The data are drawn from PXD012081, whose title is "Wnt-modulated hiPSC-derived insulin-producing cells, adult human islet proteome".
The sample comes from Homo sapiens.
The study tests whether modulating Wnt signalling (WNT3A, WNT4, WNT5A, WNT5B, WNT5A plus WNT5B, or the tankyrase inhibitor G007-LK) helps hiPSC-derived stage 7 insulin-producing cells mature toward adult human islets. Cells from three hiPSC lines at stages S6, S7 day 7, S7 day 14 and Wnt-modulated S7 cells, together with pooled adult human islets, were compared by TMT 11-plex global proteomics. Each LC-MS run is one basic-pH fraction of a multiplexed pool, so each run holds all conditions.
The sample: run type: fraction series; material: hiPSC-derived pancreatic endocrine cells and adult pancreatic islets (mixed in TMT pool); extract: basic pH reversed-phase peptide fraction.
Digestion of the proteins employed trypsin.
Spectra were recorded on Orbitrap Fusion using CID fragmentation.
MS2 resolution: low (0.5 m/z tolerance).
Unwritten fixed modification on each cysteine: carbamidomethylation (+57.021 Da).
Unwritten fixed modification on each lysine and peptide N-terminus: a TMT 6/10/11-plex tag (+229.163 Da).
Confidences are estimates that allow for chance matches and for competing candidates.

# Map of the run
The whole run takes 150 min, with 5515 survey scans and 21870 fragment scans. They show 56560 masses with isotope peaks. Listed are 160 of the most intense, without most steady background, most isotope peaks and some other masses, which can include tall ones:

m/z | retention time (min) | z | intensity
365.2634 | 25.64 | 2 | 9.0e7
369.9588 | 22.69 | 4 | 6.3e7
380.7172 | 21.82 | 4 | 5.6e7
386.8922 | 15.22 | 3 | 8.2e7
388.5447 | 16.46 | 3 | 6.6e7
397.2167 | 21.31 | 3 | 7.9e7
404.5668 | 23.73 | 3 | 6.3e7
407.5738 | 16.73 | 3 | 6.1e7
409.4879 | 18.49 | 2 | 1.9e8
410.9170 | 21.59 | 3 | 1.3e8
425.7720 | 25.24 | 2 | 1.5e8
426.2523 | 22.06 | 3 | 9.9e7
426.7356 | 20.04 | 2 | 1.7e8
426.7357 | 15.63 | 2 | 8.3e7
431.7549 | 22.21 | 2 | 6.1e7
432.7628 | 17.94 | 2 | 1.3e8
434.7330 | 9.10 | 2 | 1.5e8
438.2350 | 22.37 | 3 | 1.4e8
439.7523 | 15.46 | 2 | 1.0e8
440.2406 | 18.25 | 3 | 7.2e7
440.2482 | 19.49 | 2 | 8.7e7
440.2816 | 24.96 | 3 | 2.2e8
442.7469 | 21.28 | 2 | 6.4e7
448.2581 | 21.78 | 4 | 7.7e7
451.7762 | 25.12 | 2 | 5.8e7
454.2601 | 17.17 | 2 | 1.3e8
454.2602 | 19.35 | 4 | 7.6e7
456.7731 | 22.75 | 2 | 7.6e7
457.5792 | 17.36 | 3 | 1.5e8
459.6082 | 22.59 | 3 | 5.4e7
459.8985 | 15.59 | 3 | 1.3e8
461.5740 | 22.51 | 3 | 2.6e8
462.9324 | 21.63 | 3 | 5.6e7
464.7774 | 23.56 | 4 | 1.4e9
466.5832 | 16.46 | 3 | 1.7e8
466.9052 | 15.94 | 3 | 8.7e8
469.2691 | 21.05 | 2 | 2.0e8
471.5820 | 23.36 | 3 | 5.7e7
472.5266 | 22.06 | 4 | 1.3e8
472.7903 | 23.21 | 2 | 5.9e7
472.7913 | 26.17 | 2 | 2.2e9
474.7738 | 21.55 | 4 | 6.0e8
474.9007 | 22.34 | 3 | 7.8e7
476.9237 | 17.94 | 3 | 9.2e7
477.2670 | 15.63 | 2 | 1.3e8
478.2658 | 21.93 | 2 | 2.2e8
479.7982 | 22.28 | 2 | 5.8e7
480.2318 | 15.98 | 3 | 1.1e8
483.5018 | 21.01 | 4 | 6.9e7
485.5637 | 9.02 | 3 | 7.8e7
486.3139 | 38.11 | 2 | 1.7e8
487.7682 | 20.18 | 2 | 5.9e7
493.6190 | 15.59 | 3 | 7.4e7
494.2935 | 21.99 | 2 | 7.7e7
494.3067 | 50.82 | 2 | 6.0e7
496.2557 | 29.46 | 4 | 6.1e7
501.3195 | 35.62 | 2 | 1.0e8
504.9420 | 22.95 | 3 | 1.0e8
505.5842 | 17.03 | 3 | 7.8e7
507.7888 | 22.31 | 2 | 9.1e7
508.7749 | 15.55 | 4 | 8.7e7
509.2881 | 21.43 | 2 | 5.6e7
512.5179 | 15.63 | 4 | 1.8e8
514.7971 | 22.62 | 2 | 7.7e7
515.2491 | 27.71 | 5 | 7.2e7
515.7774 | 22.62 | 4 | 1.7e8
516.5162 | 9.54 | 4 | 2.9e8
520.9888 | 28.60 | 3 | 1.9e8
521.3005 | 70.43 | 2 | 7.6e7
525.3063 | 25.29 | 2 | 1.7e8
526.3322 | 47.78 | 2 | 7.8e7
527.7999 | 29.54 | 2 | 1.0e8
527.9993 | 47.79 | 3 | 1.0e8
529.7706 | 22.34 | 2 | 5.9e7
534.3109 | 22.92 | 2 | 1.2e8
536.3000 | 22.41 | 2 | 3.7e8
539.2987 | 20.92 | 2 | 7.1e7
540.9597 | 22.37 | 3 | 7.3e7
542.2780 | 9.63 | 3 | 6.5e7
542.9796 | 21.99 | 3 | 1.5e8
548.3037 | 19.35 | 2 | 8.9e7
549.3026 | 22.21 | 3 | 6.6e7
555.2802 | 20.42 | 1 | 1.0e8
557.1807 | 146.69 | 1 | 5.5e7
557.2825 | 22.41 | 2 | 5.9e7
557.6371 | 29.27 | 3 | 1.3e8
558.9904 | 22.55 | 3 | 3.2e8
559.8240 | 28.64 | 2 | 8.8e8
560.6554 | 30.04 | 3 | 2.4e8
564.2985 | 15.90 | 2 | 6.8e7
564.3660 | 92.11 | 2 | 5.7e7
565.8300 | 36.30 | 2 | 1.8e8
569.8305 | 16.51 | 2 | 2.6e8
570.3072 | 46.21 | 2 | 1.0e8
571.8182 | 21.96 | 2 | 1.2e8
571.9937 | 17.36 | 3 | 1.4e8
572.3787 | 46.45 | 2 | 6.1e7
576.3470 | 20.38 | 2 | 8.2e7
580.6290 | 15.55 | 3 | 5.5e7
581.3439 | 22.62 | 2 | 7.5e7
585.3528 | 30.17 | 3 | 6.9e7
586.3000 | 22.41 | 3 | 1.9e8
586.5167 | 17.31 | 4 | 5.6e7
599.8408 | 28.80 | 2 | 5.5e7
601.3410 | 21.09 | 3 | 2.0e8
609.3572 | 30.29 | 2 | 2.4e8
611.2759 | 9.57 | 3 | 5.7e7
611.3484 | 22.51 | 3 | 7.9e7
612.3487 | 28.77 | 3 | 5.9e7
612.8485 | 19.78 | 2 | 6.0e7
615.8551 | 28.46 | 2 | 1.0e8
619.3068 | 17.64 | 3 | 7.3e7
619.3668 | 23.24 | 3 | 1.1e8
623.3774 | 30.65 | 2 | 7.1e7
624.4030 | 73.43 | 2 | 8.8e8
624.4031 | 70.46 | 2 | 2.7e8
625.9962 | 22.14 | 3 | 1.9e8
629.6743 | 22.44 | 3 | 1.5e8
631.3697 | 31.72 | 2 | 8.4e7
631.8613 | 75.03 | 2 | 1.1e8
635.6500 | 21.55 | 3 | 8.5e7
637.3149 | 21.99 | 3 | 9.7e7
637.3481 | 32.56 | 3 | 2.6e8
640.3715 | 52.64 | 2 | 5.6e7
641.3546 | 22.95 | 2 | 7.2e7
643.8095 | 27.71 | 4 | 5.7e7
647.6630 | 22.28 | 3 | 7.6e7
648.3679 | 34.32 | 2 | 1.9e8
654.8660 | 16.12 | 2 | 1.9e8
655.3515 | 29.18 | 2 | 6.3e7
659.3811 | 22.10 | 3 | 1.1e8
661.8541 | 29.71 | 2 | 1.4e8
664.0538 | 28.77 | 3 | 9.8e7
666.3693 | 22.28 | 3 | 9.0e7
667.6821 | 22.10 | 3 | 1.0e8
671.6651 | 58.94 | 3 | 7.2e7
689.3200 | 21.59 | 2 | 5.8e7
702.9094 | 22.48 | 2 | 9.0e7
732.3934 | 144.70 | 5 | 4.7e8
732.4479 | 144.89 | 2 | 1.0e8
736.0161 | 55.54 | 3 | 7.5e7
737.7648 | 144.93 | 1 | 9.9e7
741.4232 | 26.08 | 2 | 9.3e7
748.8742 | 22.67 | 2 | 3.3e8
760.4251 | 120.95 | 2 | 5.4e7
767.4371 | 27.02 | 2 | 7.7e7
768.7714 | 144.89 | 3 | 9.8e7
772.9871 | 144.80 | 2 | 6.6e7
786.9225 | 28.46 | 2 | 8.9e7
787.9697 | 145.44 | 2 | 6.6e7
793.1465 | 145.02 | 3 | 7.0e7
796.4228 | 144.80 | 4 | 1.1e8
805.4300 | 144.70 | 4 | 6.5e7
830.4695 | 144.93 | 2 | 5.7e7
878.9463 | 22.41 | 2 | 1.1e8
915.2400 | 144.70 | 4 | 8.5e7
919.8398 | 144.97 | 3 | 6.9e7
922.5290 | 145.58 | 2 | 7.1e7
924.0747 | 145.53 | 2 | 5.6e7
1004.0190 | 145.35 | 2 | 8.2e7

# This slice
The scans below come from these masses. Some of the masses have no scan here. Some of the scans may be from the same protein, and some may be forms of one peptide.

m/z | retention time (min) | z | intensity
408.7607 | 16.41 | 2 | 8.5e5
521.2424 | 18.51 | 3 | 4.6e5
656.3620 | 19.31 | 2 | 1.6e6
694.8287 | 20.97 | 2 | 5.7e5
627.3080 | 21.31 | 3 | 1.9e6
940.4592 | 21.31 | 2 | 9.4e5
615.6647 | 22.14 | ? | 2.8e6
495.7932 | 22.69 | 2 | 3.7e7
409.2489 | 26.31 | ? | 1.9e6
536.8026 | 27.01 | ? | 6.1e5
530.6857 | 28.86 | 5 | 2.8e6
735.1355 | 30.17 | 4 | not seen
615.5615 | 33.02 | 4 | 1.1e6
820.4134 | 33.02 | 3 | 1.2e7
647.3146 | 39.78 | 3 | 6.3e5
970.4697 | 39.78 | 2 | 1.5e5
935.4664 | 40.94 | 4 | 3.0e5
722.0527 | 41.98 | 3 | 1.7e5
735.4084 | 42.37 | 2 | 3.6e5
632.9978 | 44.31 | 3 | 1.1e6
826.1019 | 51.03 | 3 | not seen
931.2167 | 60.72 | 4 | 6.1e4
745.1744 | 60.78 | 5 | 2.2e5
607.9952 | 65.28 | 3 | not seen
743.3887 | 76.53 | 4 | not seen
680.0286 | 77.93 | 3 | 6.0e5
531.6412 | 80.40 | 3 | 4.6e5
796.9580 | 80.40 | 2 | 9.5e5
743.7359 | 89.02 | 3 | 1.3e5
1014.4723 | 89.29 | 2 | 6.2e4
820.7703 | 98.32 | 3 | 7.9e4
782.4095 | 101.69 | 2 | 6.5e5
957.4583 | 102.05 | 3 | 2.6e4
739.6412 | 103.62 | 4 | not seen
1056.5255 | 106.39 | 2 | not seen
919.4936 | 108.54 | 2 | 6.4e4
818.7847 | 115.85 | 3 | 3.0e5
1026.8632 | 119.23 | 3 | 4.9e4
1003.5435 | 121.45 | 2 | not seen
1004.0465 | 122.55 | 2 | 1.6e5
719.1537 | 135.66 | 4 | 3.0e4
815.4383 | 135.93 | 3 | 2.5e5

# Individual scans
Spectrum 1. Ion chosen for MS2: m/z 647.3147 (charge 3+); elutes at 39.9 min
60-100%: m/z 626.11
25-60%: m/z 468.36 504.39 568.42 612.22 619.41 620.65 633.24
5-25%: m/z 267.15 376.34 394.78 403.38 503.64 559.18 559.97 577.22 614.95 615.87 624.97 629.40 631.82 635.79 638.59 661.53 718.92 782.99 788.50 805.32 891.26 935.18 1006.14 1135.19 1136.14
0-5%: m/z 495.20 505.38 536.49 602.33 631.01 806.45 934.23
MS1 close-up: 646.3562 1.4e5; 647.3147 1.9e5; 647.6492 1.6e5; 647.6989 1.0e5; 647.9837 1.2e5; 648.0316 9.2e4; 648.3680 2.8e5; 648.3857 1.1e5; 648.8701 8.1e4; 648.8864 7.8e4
Sequence: EM[Oxidation]APNM[Oxidation]AEWDQK, probability 99%
From: Isobutyryl-CoA dehydrogenase, mitochondrial (ACAD8, Q9UKU7)
Annotated peaks:
y1: 376.34
y2: 504.39
y3: 619.41
y4: 805.32
y4++: 403.38
b3: 577.22
b6++: 468.36
b8++: 568.42
b9++: 661.53
b10++: 718.92
y3-NH3: 602.33
y8-H2O++: 624.97
b7++ or y6++: 503.64
y2 iso1: 505.38
y4 iso1: 806.45

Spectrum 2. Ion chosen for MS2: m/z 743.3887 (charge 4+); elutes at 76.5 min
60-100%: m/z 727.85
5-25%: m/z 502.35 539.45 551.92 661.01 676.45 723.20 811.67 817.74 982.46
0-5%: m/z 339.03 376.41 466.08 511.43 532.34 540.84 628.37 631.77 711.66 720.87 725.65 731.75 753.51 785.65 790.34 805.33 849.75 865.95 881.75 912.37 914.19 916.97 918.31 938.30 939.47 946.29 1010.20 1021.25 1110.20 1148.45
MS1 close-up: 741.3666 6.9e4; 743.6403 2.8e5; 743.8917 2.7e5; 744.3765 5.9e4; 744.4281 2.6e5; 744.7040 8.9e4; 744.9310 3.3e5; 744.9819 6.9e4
Sequence: KLTEAM[Oxidation]GGGWQQEQFEHYK, probability 99%
From: Switch-associated protein 70 (SWAP70, Q9UH65)
Annotated peaks:
y1: 376.41
y2: 539.45
y3: 676.45
y15++: 1021.25
b10++: 753.51
b12++: 881.75
b13++: 946.29
b14++: 1010.20

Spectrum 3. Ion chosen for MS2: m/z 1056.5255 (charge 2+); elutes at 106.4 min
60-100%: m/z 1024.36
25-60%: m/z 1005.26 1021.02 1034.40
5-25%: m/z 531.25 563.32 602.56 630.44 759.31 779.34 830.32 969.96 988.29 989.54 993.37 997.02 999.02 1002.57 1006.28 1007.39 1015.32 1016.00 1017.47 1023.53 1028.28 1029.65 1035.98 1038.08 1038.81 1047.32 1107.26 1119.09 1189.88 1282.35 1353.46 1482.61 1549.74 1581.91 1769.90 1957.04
Sequence: LSTVEAYNPETDTWTR, probability 99%
From: Kelch-like protein 18 (KLHL18, O94889)
Annotated peaks:
y4: 563.32
y6: 779.34
y8: 1005.26
y10: 1282.35
y11: 1353.46
y12: 1482.61
y15: 1769.90
b3: 531.25
b4: 630.44
b5: 759.31
b6: 830.32
b7: 993.37
b8: 1107.26
b12: 1549.74
y8-NH3: 988.29
parent-H2O++: 1047.32
y8 iso1: 1006.28

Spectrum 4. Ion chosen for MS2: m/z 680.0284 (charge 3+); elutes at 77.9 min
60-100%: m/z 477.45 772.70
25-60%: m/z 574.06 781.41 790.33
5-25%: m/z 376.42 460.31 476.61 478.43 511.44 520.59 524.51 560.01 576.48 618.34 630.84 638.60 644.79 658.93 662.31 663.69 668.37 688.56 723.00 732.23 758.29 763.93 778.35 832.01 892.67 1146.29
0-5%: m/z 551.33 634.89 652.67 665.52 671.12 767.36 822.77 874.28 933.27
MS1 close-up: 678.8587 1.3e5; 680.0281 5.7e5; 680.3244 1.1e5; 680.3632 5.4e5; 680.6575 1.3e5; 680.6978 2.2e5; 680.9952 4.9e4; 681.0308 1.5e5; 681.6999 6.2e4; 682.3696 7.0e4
Sequence: LCVP[Oxidation]AM[Oxidation]NVNDSVTK, probability 45%
From: S-adenosylhomocysteine hydrolase-like protein 1 (AHCYL1, O43865) (or a close relative), if the peptide is right
Annotated peaks:
y1: 376.42
y2: 477.45
y3: 576.48
y4: 663.69
y6: 892.67
b7++: 524.51
b8++: 574.06
b9++: 630.84
b10++: 688.56
b11++: 732.23
b12++: 781.41
b13++: 832.01
b11-H2O++: 723.00
b12-H2O++: 772.70
y2 iso1: 478.43

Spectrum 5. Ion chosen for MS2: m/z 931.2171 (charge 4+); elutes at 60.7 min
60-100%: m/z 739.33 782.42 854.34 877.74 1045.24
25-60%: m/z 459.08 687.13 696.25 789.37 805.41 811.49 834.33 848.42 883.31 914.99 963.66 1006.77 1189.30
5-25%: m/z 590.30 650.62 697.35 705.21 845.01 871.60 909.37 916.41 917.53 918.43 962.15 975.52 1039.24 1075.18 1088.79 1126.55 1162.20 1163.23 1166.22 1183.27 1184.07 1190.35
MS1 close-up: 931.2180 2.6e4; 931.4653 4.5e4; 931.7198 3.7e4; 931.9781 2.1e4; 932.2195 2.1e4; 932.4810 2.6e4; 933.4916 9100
Sequence: KLTDTSKDEENHEESESLQEDMLGNR, probability 99%
From: Cell division cycle and apoptosis regulator protein 1 (CCAR1, Q8IX12)
Annotated peaks:
y4: 459.08
y5: 590.30
y6: 705.21
y7: 834.33
y8: 962.15
y9: 1075.18
y10: 1162.20
b4: 916.41
b8++: 789.37
b13+++: 739.33
b16+++: 854.34
b17+++: 883.31
b19+++: 963.66
b25+++: 1183.27
y6-H2O: 687.13
b4 iso1: 917.53
y10 iso1: 1163.23

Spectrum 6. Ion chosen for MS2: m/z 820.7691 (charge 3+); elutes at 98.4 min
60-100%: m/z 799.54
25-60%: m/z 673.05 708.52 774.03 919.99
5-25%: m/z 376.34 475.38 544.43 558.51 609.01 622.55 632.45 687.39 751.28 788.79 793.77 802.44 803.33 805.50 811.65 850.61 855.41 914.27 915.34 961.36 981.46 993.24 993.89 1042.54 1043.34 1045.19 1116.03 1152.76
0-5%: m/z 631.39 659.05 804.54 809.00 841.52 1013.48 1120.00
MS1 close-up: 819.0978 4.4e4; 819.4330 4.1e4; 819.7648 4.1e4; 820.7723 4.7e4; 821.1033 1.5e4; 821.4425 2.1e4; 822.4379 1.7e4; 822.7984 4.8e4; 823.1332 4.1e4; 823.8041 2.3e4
Sequence: KLEEEEQAMYEM[Oxidation]VK, probability 99%
From: LEM domain-containing protein 2 (LEMD2, Q8NC56)
Annotated peaks:
y2: 475.38
y4: 751.28
y5: 914.27
y7++: 558.51
y9++: 687.39
b5++: 544.43
b6++: 609.01
b7++: 673.05
b8++: 708.52
b9++: 774.03
b10++: 855.41
b11++: 919.99
b12++: 993.24
b13++: 1043.34
b3-H2O: 811.65
y1 or y4++: 376.34
y3 or y8++: 622.55
y5 iso1: 915.34

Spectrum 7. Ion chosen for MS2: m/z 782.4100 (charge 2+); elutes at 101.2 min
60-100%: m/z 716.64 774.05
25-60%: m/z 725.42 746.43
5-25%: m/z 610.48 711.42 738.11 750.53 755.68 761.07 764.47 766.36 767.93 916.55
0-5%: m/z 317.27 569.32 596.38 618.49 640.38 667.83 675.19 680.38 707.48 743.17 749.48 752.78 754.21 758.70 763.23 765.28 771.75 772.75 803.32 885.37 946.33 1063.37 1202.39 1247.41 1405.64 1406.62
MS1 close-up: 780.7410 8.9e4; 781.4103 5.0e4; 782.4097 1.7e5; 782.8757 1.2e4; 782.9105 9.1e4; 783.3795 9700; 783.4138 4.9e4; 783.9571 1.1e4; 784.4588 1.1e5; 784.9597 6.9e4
Sequence: SGPFGQIFRPDN, probability 55% or SGPFGQLFRPDN, probability 45%
I/L variants: identical fragment masses.
From: Tubulin beta-4A chain (TUBB4A, P04350) (or a close relative)
Annotated peaks for the leading candidate:
y6: 761.07
y8: 946.33
y11: 1247.41
b1: 317.27
b4: 618.49
b5: 675.19
b6: 803.32
b7: 916.55
b8: 1063.37
b9++: 610.48
b11++: 716.64
y6-H2O: 743.17

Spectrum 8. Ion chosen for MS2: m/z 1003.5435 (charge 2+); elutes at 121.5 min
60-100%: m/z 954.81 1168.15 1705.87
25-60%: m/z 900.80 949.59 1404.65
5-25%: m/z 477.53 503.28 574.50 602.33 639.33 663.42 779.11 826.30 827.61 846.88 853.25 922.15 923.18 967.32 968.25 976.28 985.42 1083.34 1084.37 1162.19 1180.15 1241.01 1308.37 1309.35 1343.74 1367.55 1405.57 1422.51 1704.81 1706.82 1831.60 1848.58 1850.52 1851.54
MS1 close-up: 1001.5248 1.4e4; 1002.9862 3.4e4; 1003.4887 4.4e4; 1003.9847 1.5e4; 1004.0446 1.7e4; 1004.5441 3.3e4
Sequence: LCVPAMNVNDSVTK, probability 90%
From: S-adenosylhomocysteine hydrolase-like protein 1 (AHCYL1, O43865) (or a close relative)
Annotated peaks:
y4: 663.42
y11: 1404.65
b2: 503.28
b3: 602.33
b10: 1343.74
a3: 574.50
y11 iso1: 1405.57

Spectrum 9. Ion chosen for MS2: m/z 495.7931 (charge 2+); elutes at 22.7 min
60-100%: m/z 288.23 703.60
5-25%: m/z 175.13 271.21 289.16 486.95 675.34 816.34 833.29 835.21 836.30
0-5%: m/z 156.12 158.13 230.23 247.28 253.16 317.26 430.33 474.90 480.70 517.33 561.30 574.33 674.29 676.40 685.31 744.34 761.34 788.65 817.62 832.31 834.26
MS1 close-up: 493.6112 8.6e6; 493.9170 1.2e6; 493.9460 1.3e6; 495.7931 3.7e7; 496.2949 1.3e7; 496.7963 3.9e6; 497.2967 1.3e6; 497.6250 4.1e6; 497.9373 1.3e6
Sequence: SLSGELR, probability 90% or SLSGEIR, probability 5%
I/L variants: identical fragment masses.
From: Cell division cycle and apoptosis regulator protein 1 (CCAR1, Q8IX12) (or a close relative)
Annotated peaks for the leading candidate:
y1: 175.13
y2: 288.23
y5: 561.30
y6: 674.29
b1: 317.26
b2: 430.33
b3: 517.33
b4: 574.33
b6: 816.34
y1-NH3: 158.13
y2-NH3: 271.21
a5: 675.34
parent-H2O++: 486.95

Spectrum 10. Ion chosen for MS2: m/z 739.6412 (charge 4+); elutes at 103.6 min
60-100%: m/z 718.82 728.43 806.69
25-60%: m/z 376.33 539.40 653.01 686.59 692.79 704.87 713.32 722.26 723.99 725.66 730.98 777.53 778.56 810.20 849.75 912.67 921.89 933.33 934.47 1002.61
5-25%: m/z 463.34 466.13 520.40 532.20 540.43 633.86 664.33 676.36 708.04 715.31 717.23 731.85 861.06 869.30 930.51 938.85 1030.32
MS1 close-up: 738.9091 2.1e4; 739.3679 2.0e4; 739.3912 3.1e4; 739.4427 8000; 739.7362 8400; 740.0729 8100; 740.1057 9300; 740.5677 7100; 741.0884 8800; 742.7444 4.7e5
Sequence: KLTEAMGGGWQQEQFEHYK as its M+1 isotope, probability 55% or KLTEAMGGGWQ[Deamidated]QEQFEHYK, probability 15%
The extra dalton could be deamidation or an isotope peak.
From: Switch-associated protein 70 (SWAP70, Q9UH65), if the peptide is right
Annotated peaks for the leading candidate:
y1: 376.33
y2: 539.40
y3: 676.36
y16+++: 718.82
b4: 930.51
b4++: 466.13

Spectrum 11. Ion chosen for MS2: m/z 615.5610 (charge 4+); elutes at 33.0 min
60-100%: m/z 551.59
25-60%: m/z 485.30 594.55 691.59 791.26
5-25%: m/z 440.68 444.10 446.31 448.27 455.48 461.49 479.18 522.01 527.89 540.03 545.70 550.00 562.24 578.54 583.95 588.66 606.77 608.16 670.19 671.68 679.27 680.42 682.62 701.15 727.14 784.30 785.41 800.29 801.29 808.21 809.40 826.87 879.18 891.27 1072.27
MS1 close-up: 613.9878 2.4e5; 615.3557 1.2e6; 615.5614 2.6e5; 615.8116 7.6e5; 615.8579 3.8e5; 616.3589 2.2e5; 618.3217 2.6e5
Sequence: IKADPDGPEAQAEACSGER, probability 99%
From: H/ACA ribonucleoprotein complex subunit 2 (NHP2, Q9NX24)
Annotated peaks:
y4: 448.27
y5: 608.16
y6: 679.27
y7: 808.21
y8: 879.18
b4++: 444.10
b6++: 550.00
b7++: 578.54
b9++: 691.59
b10++: 727.14
b12++: 826.87
b13++: 891.27
b11++ or y7-NH3: 791.26
y6 iso1: 680.42
y7 iso1: 809.40

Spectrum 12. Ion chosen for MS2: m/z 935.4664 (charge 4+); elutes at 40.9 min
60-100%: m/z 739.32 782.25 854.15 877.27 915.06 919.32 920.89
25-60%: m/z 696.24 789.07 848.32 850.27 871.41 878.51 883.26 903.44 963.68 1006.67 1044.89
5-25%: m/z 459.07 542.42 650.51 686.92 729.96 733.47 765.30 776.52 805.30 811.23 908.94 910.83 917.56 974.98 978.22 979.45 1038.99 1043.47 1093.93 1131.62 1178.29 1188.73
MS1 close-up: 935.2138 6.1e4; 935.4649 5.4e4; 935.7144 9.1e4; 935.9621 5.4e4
Sequence: KLTDTSKDEENHEESESLQEDM[Oxidation]LGNR as its M+1 isotope, probability 99%
From: Cell division cycle and apoptosis regulator protein 1 (CCAR1, Q8IX12)
Annotated peaks:
y4: 459.07
y7: 850.27
y8: 978.22
y10: 1178.29
b8++: 789.07
b11++: 974.98
b12++: 1043.47
b13+++: 739.32
b14+++: 782.25
b15+++: 811.23
b16+++: 854.15
b17+++: 883.26
b18+++: 920.89
b19+++: 963.68
b20+++: 1006.67
b21+++: 1044.89
b22+++: 1093.93
b23+++: 1131.62
b25+++: 1188.73

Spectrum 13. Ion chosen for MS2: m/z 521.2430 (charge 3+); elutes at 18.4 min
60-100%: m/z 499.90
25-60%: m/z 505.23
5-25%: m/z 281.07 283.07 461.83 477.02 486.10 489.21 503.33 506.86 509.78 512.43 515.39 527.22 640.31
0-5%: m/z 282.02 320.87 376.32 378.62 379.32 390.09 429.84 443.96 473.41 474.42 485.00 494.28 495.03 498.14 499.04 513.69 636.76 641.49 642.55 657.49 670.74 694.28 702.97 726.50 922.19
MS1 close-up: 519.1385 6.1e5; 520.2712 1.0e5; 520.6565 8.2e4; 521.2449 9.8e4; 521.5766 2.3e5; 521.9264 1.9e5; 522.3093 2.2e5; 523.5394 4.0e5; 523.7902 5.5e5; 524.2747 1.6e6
Sequence: CHLPVM[Oxidation]CEDR, probability 98%
From: H/ACA ribonucleoprotein complex subunit 2 (NHP2, Q9NX24)
Annotated peaks:
y7++: 461.83
b1: 390.09
b2: 527.22
b3: 640.31
b8++: 636.76
b9++: 694.28
parent-H2O+++: 515.39
b3 iso1: 641.49

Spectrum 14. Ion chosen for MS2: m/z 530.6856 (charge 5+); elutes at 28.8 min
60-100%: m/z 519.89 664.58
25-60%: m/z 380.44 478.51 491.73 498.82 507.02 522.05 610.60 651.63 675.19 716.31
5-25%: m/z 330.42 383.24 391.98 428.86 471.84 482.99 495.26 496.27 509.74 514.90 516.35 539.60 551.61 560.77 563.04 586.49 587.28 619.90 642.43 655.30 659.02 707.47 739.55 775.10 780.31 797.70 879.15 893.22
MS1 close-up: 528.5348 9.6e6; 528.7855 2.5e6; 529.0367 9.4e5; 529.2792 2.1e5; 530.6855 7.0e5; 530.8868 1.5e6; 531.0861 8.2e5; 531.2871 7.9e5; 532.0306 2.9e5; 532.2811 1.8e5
Sequence: GDKPVTYEEAHAPHYIAHR, probability 99%
From: Small ribosomal subunit protein uS3m (MRPS24, Q96EL2)
Annotated peaks:
y3: 383.24
y4: 496.27
y9++: 551.61
y11++: 651.63
y12++: 716.31
y13++: 797.70
b3++: 380.44
b5++: 478.51
b7++: 610.60
b9++: 739.55
b10++: 775.10
b12++: 879.15
b14+++: 664.58
b4++ or y11-H2O+++: 428.86

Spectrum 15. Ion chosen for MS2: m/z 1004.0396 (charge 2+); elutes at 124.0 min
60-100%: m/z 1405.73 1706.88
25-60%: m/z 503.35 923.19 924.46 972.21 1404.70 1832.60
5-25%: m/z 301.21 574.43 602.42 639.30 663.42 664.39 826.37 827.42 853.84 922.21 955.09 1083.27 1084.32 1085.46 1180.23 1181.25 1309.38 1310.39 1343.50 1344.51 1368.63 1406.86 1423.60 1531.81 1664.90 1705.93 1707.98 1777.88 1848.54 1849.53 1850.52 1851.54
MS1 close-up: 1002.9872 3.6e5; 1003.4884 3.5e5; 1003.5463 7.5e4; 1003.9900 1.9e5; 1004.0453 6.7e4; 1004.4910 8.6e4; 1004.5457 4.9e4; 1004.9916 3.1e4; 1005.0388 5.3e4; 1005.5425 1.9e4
Sequence: not identified

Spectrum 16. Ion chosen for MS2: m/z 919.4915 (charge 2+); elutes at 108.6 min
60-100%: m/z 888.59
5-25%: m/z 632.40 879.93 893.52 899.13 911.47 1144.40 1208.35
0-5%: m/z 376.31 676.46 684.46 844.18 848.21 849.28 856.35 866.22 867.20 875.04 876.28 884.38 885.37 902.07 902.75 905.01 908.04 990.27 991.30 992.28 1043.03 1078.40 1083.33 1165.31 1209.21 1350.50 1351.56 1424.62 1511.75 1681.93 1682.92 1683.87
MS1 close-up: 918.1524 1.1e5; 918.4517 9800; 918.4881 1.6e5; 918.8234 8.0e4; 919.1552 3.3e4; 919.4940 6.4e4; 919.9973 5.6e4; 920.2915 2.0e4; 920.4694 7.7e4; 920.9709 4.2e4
Sequence: WGNSSSPAFGELK, probability 55% or QGRLFM[Oxidation]IDLAGSER, probability 10%
Different peptides fit this precursor.
From: Methylenetetrahydrofolate reductase (NADPH) (MTHFR, P42898), if the peptide is right
Annotated peaks for the leading candidate:
y1: 376.31
y6: 893.52
y7: 990.27
b6: 848.21
parent-NH3++: 911.47

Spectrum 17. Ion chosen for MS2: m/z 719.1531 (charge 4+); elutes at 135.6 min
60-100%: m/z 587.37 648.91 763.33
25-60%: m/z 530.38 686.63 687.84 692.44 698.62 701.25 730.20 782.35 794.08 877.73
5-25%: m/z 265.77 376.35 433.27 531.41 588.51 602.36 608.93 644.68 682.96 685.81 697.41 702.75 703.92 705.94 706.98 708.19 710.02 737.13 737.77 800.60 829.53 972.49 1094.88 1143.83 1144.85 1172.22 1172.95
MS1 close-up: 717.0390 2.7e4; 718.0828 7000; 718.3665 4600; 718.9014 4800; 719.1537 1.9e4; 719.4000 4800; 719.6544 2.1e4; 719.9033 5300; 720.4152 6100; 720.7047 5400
Sequence: AIYGNEPEIGEALKEDVGPGK, probability 99%
From: Aldo-keto reductase family 1 member A1 (AKR1A1, P14550)
Annotated peaks:
y1: 376.35
y2: 433.27
y3: 530.38
y3++: 265.77
y4: 587.37
y5: 686.63
y8++: 644.68
y9++: 701.25
y12++: 829.53
b12++: 737.77
b13++: 794.08
b14++: 972.49
b16++: 1094.88
b18++: 1172.95
y3 iso1: 531.41
y4 iso1: 588.51

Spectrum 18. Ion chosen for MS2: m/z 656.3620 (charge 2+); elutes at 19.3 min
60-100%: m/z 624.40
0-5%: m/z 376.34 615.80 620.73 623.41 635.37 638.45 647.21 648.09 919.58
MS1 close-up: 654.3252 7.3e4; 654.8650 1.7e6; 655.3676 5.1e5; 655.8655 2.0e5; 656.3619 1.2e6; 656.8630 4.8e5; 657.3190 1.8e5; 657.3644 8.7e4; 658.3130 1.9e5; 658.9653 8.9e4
Sequence: VM[Oxidation]NSQMK, probability 85%
From: Charged multivesicular body protein 2b (CHMP2B, Q9UQN3)
Annotated peaks:
y1: 376.34
y3: 635.37
parent-H2O++: 647.21

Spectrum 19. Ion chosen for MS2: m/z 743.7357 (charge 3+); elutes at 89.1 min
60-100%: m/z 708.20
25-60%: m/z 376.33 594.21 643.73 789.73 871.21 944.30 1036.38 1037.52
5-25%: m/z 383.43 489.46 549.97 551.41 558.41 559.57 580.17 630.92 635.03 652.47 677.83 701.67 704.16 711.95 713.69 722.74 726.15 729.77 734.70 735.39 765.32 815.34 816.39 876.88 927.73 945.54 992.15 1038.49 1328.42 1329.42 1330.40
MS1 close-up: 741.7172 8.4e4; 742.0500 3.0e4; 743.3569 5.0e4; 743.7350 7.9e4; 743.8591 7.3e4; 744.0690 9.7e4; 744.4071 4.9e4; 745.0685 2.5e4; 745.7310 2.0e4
Sequence: LCRPCQAAVEYYIK, probability 99%
From: Transmembrane protein 201 (TMEM201, Q5SNT2)
Annotated peaks:
y1: 376.33
y2: 489.46
y3: 652.47
y4: 815.34
y13++: 944.30
b8++: 594.21
b9++: 643.73
b10++: 708.20
b11++: 789.73
b12++: 871.21
b13++: 927.73
y4 iso1: 816.39

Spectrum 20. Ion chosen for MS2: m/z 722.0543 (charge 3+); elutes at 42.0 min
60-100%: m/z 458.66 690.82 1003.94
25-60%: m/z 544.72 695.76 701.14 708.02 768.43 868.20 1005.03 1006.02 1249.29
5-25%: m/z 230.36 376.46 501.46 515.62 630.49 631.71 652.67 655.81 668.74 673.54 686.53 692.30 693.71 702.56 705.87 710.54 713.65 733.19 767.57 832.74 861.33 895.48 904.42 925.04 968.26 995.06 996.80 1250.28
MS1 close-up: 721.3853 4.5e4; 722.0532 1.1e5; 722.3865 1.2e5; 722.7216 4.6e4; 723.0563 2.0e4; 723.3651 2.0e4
Sequence: SLAEACSEGDVNAVRK, probability 99%
From: Ankyrin repeat domain-containing protein 17 (ANKRD17, O75179)
Annotated peaks:
y1: 376.46
y4: 702.56
y6++: 458.66
y8++: 544.72
y10++: 652.67
y13++: 832.74
y14++: 868.20
b3: 501.46
b4: 630.49
b6: 861.33
b13++: 767.57
a5: 673.54

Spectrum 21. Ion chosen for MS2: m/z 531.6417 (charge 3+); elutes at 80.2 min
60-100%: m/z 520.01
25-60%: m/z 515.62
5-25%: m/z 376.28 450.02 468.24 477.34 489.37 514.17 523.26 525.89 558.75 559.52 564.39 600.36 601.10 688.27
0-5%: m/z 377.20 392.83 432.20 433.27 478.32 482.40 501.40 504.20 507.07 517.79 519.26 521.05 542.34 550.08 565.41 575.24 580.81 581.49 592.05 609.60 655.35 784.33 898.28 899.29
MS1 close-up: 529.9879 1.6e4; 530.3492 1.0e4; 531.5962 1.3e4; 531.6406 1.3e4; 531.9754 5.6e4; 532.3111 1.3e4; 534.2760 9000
Sequence: AGAIIENMSTK, probability 99%
From: Protein wntless homolog (WLS, Q5T9L3)
Annotated peaks:
y1: 376.28
y2: 477.34
y3: 564.39
b4: 542.34
b5: 655.35
b6++: 392.83
b7++: 450.02
b8++: 515.62
y1 iso1: 377.20
y2 iso1: 478.32
y3 iso1: 565.41

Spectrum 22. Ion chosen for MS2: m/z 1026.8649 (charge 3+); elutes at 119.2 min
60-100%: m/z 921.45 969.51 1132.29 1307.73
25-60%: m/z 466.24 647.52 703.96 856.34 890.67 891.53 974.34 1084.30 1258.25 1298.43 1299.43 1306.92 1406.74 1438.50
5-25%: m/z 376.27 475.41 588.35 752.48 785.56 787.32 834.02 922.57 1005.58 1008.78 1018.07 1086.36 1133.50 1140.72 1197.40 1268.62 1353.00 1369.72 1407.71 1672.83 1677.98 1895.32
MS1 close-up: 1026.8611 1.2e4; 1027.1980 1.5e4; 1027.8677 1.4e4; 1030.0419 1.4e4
Sequence: VKEEGYELPYNPATDDYAVPPPR, probability 90%
From: Docking protein 1 (DOK1, Q99704)
Annotated peaks:
y4: 466.24
y15: 1672.83
y20++: 1132.29
y21++: 1197.40
b7++: 647.52
b8: 1406.74
b8++: 703.96
b9++: 752.48
b10++: 834.02
b16++: 1140.72
b19++: 1306.92
a3: 787.32
y12 or b19-H2O++: 1298.43
b8 iso1: 1407.71

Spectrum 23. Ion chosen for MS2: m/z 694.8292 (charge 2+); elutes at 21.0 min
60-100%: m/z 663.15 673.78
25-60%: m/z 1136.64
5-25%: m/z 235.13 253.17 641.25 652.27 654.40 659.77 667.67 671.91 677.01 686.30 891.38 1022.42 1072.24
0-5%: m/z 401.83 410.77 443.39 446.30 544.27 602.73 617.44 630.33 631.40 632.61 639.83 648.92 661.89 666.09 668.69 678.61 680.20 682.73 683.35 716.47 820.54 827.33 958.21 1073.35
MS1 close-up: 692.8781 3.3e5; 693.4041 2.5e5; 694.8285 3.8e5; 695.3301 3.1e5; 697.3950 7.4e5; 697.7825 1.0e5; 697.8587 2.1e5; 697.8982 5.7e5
Sequence: NVTEM[Oxidation]AMNPH, probability 99%
From: ATP-dependent RNA helicase DDX50 (DDX50, Q9BQ39)
Annotated peaks:
y2: 253.17
b2: 443.39
b3: 544.27
b4: 673.78
b5: 820.54
b6: 891.38
b7: 1022.42
b8: 1136.64
y2-H2O: 235.13
y7-H2O: 827.33

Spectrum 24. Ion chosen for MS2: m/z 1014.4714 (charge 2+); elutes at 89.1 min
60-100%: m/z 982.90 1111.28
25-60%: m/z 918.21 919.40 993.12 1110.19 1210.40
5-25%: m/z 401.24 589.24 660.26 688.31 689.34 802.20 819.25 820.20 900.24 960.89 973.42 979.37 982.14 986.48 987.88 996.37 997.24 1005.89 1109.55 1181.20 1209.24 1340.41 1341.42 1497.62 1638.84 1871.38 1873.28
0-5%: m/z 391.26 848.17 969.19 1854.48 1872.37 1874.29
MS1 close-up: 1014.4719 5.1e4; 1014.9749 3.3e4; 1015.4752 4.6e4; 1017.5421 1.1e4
Sequence: GNMGVCFDVPTTESER, probability 90%
From: ATP-dependent RNA helicase DDX50 (DDX50, Q9BQ39)
Annotated peaks:
y3: 391.26
y7: 819.25
y8: 918.21
y11: 1340.41
b2: 401.24
b4: 589.24
b5: 688.31
b6: 848.17
b8: 1110.19
b9: 1209.24
y7-NH3: 802.20
y8-H2O: 900.24
a5: 660.26

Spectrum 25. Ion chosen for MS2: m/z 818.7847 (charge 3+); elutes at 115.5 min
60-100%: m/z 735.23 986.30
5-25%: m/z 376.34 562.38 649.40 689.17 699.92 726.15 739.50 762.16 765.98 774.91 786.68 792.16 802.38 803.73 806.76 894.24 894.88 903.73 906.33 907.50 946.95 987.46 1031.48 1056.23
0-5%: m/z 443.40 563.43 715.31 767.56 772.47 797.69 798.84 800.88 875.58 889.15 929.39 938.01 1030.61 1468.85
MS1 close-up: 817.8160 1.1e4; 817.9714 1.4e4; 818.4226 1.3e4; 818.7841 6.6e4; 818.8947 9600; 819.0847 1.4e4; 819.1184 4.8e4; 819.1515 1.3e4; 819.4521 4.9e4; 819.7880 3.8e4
Sequence: VNPGSSSQPPPVTAGSLSWK, probability 90%
From: LIM domain transcription factor LMO4 (LMO4, P61968)
Annotated peaks:
y1: 376.34
y2: 562.38
y3: 649.40
y6: 906.33
y12: 1468.85
y12++: 735.23
y16++: 929.39
b2: 443.40
b8: 986.30
b13++: 739.50
b14++: 774.91
b15++: 803.73
b17++: 903.73
b18++: 946.95
b14-H2O++: 765.98
b18-H2O++: 938.01
y12-H2O++ or y12-NH3++: 726.15
y2 iso1: 563.43
b8 iso1: 987.46

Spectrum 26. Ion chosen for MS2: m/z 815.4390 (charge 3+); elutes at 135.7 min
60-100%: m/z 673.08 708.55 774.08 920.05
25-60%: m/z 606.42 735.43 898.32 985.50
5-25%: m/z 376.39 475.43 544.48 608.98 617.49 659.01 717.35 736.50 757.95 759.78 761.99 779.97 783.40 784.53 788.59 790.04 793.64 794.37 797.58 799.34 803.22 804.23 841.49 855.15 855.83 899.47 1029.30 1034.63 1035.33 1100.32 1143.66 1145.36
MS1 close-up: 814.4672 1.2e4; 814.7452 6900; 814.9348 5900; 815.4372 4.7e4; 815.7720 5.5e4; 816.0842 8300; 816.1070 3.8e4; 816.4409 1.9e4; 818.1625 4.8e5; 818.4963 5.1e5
Against scan 6, the neutral mass is about 15.99 Da lighter. The peaks in common include scan 6's b5++, b6++, b7++, b8++, b9++, b10++, b11++ and y2. Shifted by that mass, divided by the ion's charge: that scan's b12++ to 985.50, b13++ to 1035.33, y4 to 735.43, y5 to 898.32.
Sequence: KLEEEEQAMYEMVK, probability 99%
From: LEM domain-containing protein 2 (LEMD2, Q8NC56)
Annotated peaks:
y1: 376.39
y2: 475.43
y3: 606.42
y4: 735.43
y5: 898.32
y6: 1029.30
b5++: 544.48
b6++: 608.98
b7++: 673.08
b8++: 708.55
b9++: 774.08
b10++: 855.83
b11++: 920.05
b12++: 985.50
b13++: 1035.33
y4-H2O: 717.35
y11-H2O++: 799.34
y4 iso1: 736.50
y5 iso1: 899.47

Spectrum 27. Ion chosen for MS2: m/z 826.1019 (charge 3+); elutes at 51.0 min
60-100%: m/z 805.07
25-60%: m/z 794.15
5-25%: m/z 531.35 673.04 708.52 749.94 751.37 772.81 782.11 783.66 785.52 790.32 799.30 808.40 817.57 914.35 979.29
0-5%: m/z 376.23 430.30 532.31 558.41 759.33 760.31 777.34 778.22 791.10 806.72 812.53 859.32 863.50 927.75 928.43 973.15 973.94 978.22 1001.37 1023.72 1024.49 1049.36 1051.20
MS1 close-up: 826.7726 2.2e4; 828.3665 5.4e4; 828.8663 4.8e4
Compared with scan 6, this peptide measures about 16.00 Da heavier. Recurring here: scan 6's b7++, b8++, y4 and y5. Shifted by that mass, divided by the ion's charge: scan 6's b9++ to 782.11, b10++ to 863.50, b12++ to 1001.37, b13++ to 1051.20.
Sequence: KLEEEEQAM[Oxidation]YEM[Oxidation]VK, probability 99%
From: LEM domain-containing protein 2 (LEMD2, Q8NC56)
Annotated peaks:
y4: 751.37
y5: 914.35
y6++: 531.35
b7++: 673.04
b8++: 708.52
b9++: 782.11
b10++: 863.50
b12++: 1001.37
b13++: 1051.20
b3-NH3: 812.53
b9-H2O++: 772.81

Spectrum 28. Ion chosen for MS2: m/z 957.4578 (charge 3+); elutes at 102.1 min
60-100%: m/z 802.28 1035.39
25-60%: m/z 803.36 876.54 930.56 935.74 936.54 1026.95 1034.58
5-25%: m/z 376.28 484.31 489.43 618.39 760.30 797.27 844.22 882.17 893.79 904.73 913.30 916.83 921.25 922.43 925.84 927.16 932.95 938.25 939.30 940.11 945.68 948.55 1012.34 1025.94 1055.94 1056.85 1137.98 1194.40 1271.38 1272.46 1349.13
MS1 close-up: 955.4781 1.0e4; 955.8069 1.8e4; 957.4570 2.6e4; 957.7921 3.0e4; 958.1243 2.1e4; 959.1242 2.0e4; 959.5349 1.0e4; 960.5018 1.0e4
Sequence: LCSPDPGQANNSEGSDHDYLPLVR, probability 90%
From: von Willebrand factor A domain-containing protein 5B2 (VWA5B2, Q8N398)
Annotated peaks:
y4: 484.31
y6: 760.30
y8: 1012.34
y11: 1271.38
y16++: 893.79
y19++: 1035.39
b5: 802.28
b18++: 1055.94
b20++: 1194.40
y19-H2O++: 1025.94
b7-H2O: 938.25
b5 iso1: 803.36
y11 iso1: 1272.46

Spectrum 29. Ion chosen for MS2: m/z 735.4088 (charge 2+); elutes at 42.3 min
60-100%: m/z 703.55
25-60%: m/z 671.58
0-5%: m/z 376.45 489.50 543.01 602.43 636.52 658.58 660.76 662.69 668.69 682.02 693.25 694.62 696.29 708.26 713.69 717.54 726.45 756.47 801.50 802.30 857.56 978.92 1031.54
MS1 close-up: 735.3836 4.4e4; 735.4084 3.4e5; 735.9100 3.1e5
Sequence: EM[Oxidation]SQLM[Oxidation]LK, probability 90%
From: SWI/SNF-related matrix-associated actin-dependent regulator of chromatin subfamily A containing DEAD/H box 1 (SMARCAD1, Q9H4L7)
Annotated peaks:
b4-H2O: 703.55
parent-H2O++: 726.45

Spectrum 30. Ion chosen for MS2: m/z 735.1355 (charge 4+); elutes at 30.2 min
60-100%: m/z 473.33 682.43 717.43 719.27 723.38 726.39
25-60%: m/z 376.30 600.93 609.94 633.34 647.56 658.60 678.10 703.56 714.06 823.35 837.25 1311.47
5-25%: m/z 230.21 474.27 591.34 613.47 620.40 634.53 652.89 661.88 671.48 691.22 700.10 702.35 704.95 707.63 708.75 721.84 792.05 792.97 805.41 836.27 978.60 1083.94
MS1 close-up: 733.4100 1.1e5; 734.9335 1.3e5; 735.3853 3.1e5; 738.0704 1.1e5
Sequence: INHTASENEEFNKGESTSQK, probability 90%
From: Sentrin-specific protease 6 (SENP6, Q9GZR1)
Annotated peaks:
y1: 376.30
y3: 591.34
y8++: 661.88
b9++: 613.47
b10++: 678.10
b13+++: 658.60

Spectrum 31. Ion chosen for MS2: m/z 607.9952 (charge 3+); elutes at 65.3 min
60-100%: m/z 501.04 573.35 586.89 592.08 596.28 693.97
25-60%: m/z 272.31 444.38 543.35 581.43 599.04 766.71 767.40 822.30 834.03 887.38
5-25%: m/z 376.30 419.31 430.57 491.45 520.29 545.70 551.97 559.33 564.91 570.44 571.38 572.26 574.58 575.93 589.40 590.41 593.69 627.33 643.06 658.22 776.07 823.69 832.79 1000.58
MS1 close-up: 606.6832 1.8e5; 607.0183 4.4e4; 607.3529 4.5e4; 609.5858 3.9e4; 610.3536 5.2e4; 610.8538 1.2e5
Sequence: VAAVGPYIQSSTM[Oxidation]PR, probability 99%
From: Apoptosis-stimulating of p53 protein 2 (TP53BP2, Q13625)
Annotated peaks:
y2: 272.31
y3: 419.31
y4: 520.29
y7: 822.30
b4: 570.44
b5: 627.33
b7: 887.38
b7++: 444.38
b8: 1000.58
b8++: 501.04
b9++: 564.91
b13++: 776.07
b11-H2O++: 643.06
y10-H2O++ or y5-H2O: 589.40

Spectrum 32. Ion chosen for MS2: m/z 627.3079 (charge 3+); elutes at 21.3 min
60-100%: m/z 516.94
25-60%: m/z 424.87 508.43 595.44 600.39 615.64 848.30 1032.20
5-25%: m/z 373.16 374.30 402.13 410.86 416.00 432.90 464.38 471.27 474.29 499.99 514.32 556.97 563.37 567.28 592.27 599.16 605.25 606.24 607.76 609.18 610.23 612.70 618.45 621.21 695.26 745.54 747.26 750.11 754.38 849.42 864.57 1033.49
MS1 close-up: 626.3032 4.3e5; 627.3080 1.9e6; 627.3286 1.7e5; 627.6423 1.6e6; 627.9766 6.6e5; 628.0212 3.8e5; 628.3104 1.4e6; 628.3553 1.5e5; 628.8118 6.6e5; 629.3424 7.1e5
Sequence: QLM[Oxidation]ETPANEM[Oxidation]TPTR, probability 99%
From: Cytosol aminopeptidase (LAP3, P28838)
Annotated peaks:
y3: 373.16
y4: 474.29
y5: 621.21
y6: 750.11
y7++: 432.90
y9++: 516.94
y10++: 567.28
b2: 471.27
b3: 618.45
b4: 747.26
b5: 848.30
b5++: 424.87
b11++: 754.38
b3-H2O: 600.39
b8-H2O++: 556.97
b11-H2O++: 745.54
b5 iso1: 849.42

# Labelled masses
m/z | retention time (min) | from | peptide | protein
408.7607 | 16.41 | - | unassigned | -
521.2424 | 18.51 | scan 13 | CHLPVM[Oxidation]CEDR | NHP2
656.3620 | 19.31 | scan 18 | VM[Oxidation]NSQMK | CHMP2B
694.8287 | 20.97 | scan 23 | NVTEM[Oxidation]AMNPH | DDX50
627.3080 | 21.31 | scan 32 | QLM[Oxidation]ETPANEM[Oxidation]TPTR | LAP3
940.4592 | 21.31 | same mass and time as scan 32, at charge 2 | QLM[Oxidation]ETPANEM[Oxidation]TPTR | LAP3
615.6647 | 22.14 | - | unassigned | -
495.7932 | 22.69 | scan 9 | SLSGELR | CCAR1 (or a close relative)
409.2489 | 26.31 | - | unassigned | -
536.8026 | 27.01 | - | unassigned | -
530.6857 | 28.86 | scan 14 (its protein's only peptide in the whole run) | GDKPVTYEEAHAPHYIAHR | MRPS24 (rests on one peptide)
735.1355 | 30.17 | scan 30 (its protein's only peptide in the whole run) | INHTASENEEFNKGESTSQK | SENP6 (rests on one peptide)
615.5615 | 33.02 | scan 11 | IKADPDGPEAQAEACSGER | NHP2
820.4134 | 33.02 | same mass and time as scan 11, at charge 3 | IKADPDGPEAQAEACSGER | NHP2
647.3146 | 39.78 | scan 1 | EM[Oxidation]APNM[Oxidation]AEWDQK | ACAD8
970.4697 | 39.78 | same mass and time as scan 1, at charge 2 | EM[Oxidation]APNM[Oxidation]AEWDQK | ACAD8
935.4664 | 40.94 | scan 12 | KLTDTSKDEENHEESESLQEDM[Oxidation]LGNR as its M+1 isotope | CCAR1
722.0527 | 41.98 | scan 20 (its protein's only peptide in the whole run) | SLAEACSEGDVNAVRK | ANKRD17 (rests on one peptide)
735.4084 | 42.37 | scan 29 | EM[Oxidation]SQLM[Oxidation]LK | SMARCAD1
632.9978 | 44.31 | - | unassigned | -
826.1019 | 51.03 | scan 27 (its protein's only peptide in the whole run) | KLEEEEQAM[Oxidation]YEM[Oxidation]VK | LEMD2 (rests on one peptide)
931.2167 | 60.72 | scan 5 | KLTDTSKDEENHEESESLQEDMLGNR | CCAR1
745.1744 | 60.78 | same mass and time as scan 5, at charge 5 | KLTDTSKDEENHEESESLQEDMLGNR | CCAR1
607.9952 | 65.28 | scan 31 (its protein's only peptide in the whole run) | VAAVGPYIQSSTM[Oxidation]PR | TP53BP2 (rests on one peptide)
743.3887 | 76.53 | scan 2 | KLTEAM[Oxidation]GGGWQQEQFEHYK | SWAP70
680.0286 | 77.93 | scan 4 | LCVP[Oxidation]AM[Oxidation]NVNDSVTK (only a guess) | AHCYL1 (or a close relative), if the peptide is right
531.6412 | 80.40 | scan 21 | AGAIIENMSTK | WLS
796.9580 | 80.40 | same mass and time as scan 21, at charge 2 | AGAIIENMSTK | WLS
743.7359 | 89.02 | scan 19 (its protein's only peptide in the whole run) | LCRPCQAAVEYYIK | TMEM201 (rests on one peptide)
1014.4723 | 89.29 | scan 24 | GNMGVCFDVPTTESER | DDX50
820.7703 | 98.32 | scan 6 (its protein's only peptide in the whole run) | KLEEEEQAMYEM[Oxidation]VK | LEMD2 (rests on one peptide)
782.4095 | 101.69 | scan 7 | SGPFGQIFRPDN (I or L uncertain) | TUBB4A (or a close relative)
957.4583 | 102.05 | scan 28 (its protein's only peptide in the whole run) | LCSPDPGQANNSEGSDHDYLPLVR | VWA5B2 (rests on one peptide)
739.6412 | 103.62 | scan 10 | KLTEAMGGGWQQEQFEHYK as its M+1 isotope (uncertain) | SWAP70, if the peptide is right
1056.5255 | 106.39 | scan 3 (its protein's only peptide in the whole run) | LSTVEAYNPETDTWTR | KLHL18 (rests on one peptide)
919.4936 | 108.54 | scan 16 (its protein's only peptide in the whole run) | WGNSSSPAFGELK (uncertain) | MTHFR, if the peptide is right (rests on one peptide)
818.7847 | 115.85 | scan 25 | VNPGSSSQPPPVTAGSLSWK | LMO4
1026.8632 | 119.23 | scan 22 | VKEEGYELPYNPATDDYAVPPPR | DOK1
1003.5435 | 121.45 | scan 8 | LCVPAMNVNDSVTK | AHCYL1 (or a close relative)
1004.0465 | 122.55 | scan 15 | unassigned | -
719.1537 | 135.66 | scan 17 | AIYGNEPEIGEALKEDVGPGK | AKR1A1
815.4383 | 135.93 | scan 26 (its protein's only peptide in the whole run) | KLEEEEQAMYEMVK | LEMD2 (rests on one peptide)

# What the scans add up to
- Scans 5, 9 and 12: 2 peptides of Cell division cycle and apoptosis regulator protein 1 (CCAR1, Q8IX12). These scans cover residues 978-1003 and 1078-1084 of its 1150 residues. 1 of the peptides could also come from a close relative.
- Scans 11 and 13: 2 peptides of H/ACA ribonucleoprotein complex subunit 2 (NHP2, Q9NX24). These scans cover residues 4-22 and 92-101 of its 153 residues.
- Scans 23 and 24: 2 peptides of ATP-dependent RNA helicase DDX50 (DDX50, Q9BQ39). These scans cover residues 401-410 and 628-643 of its 737 residues.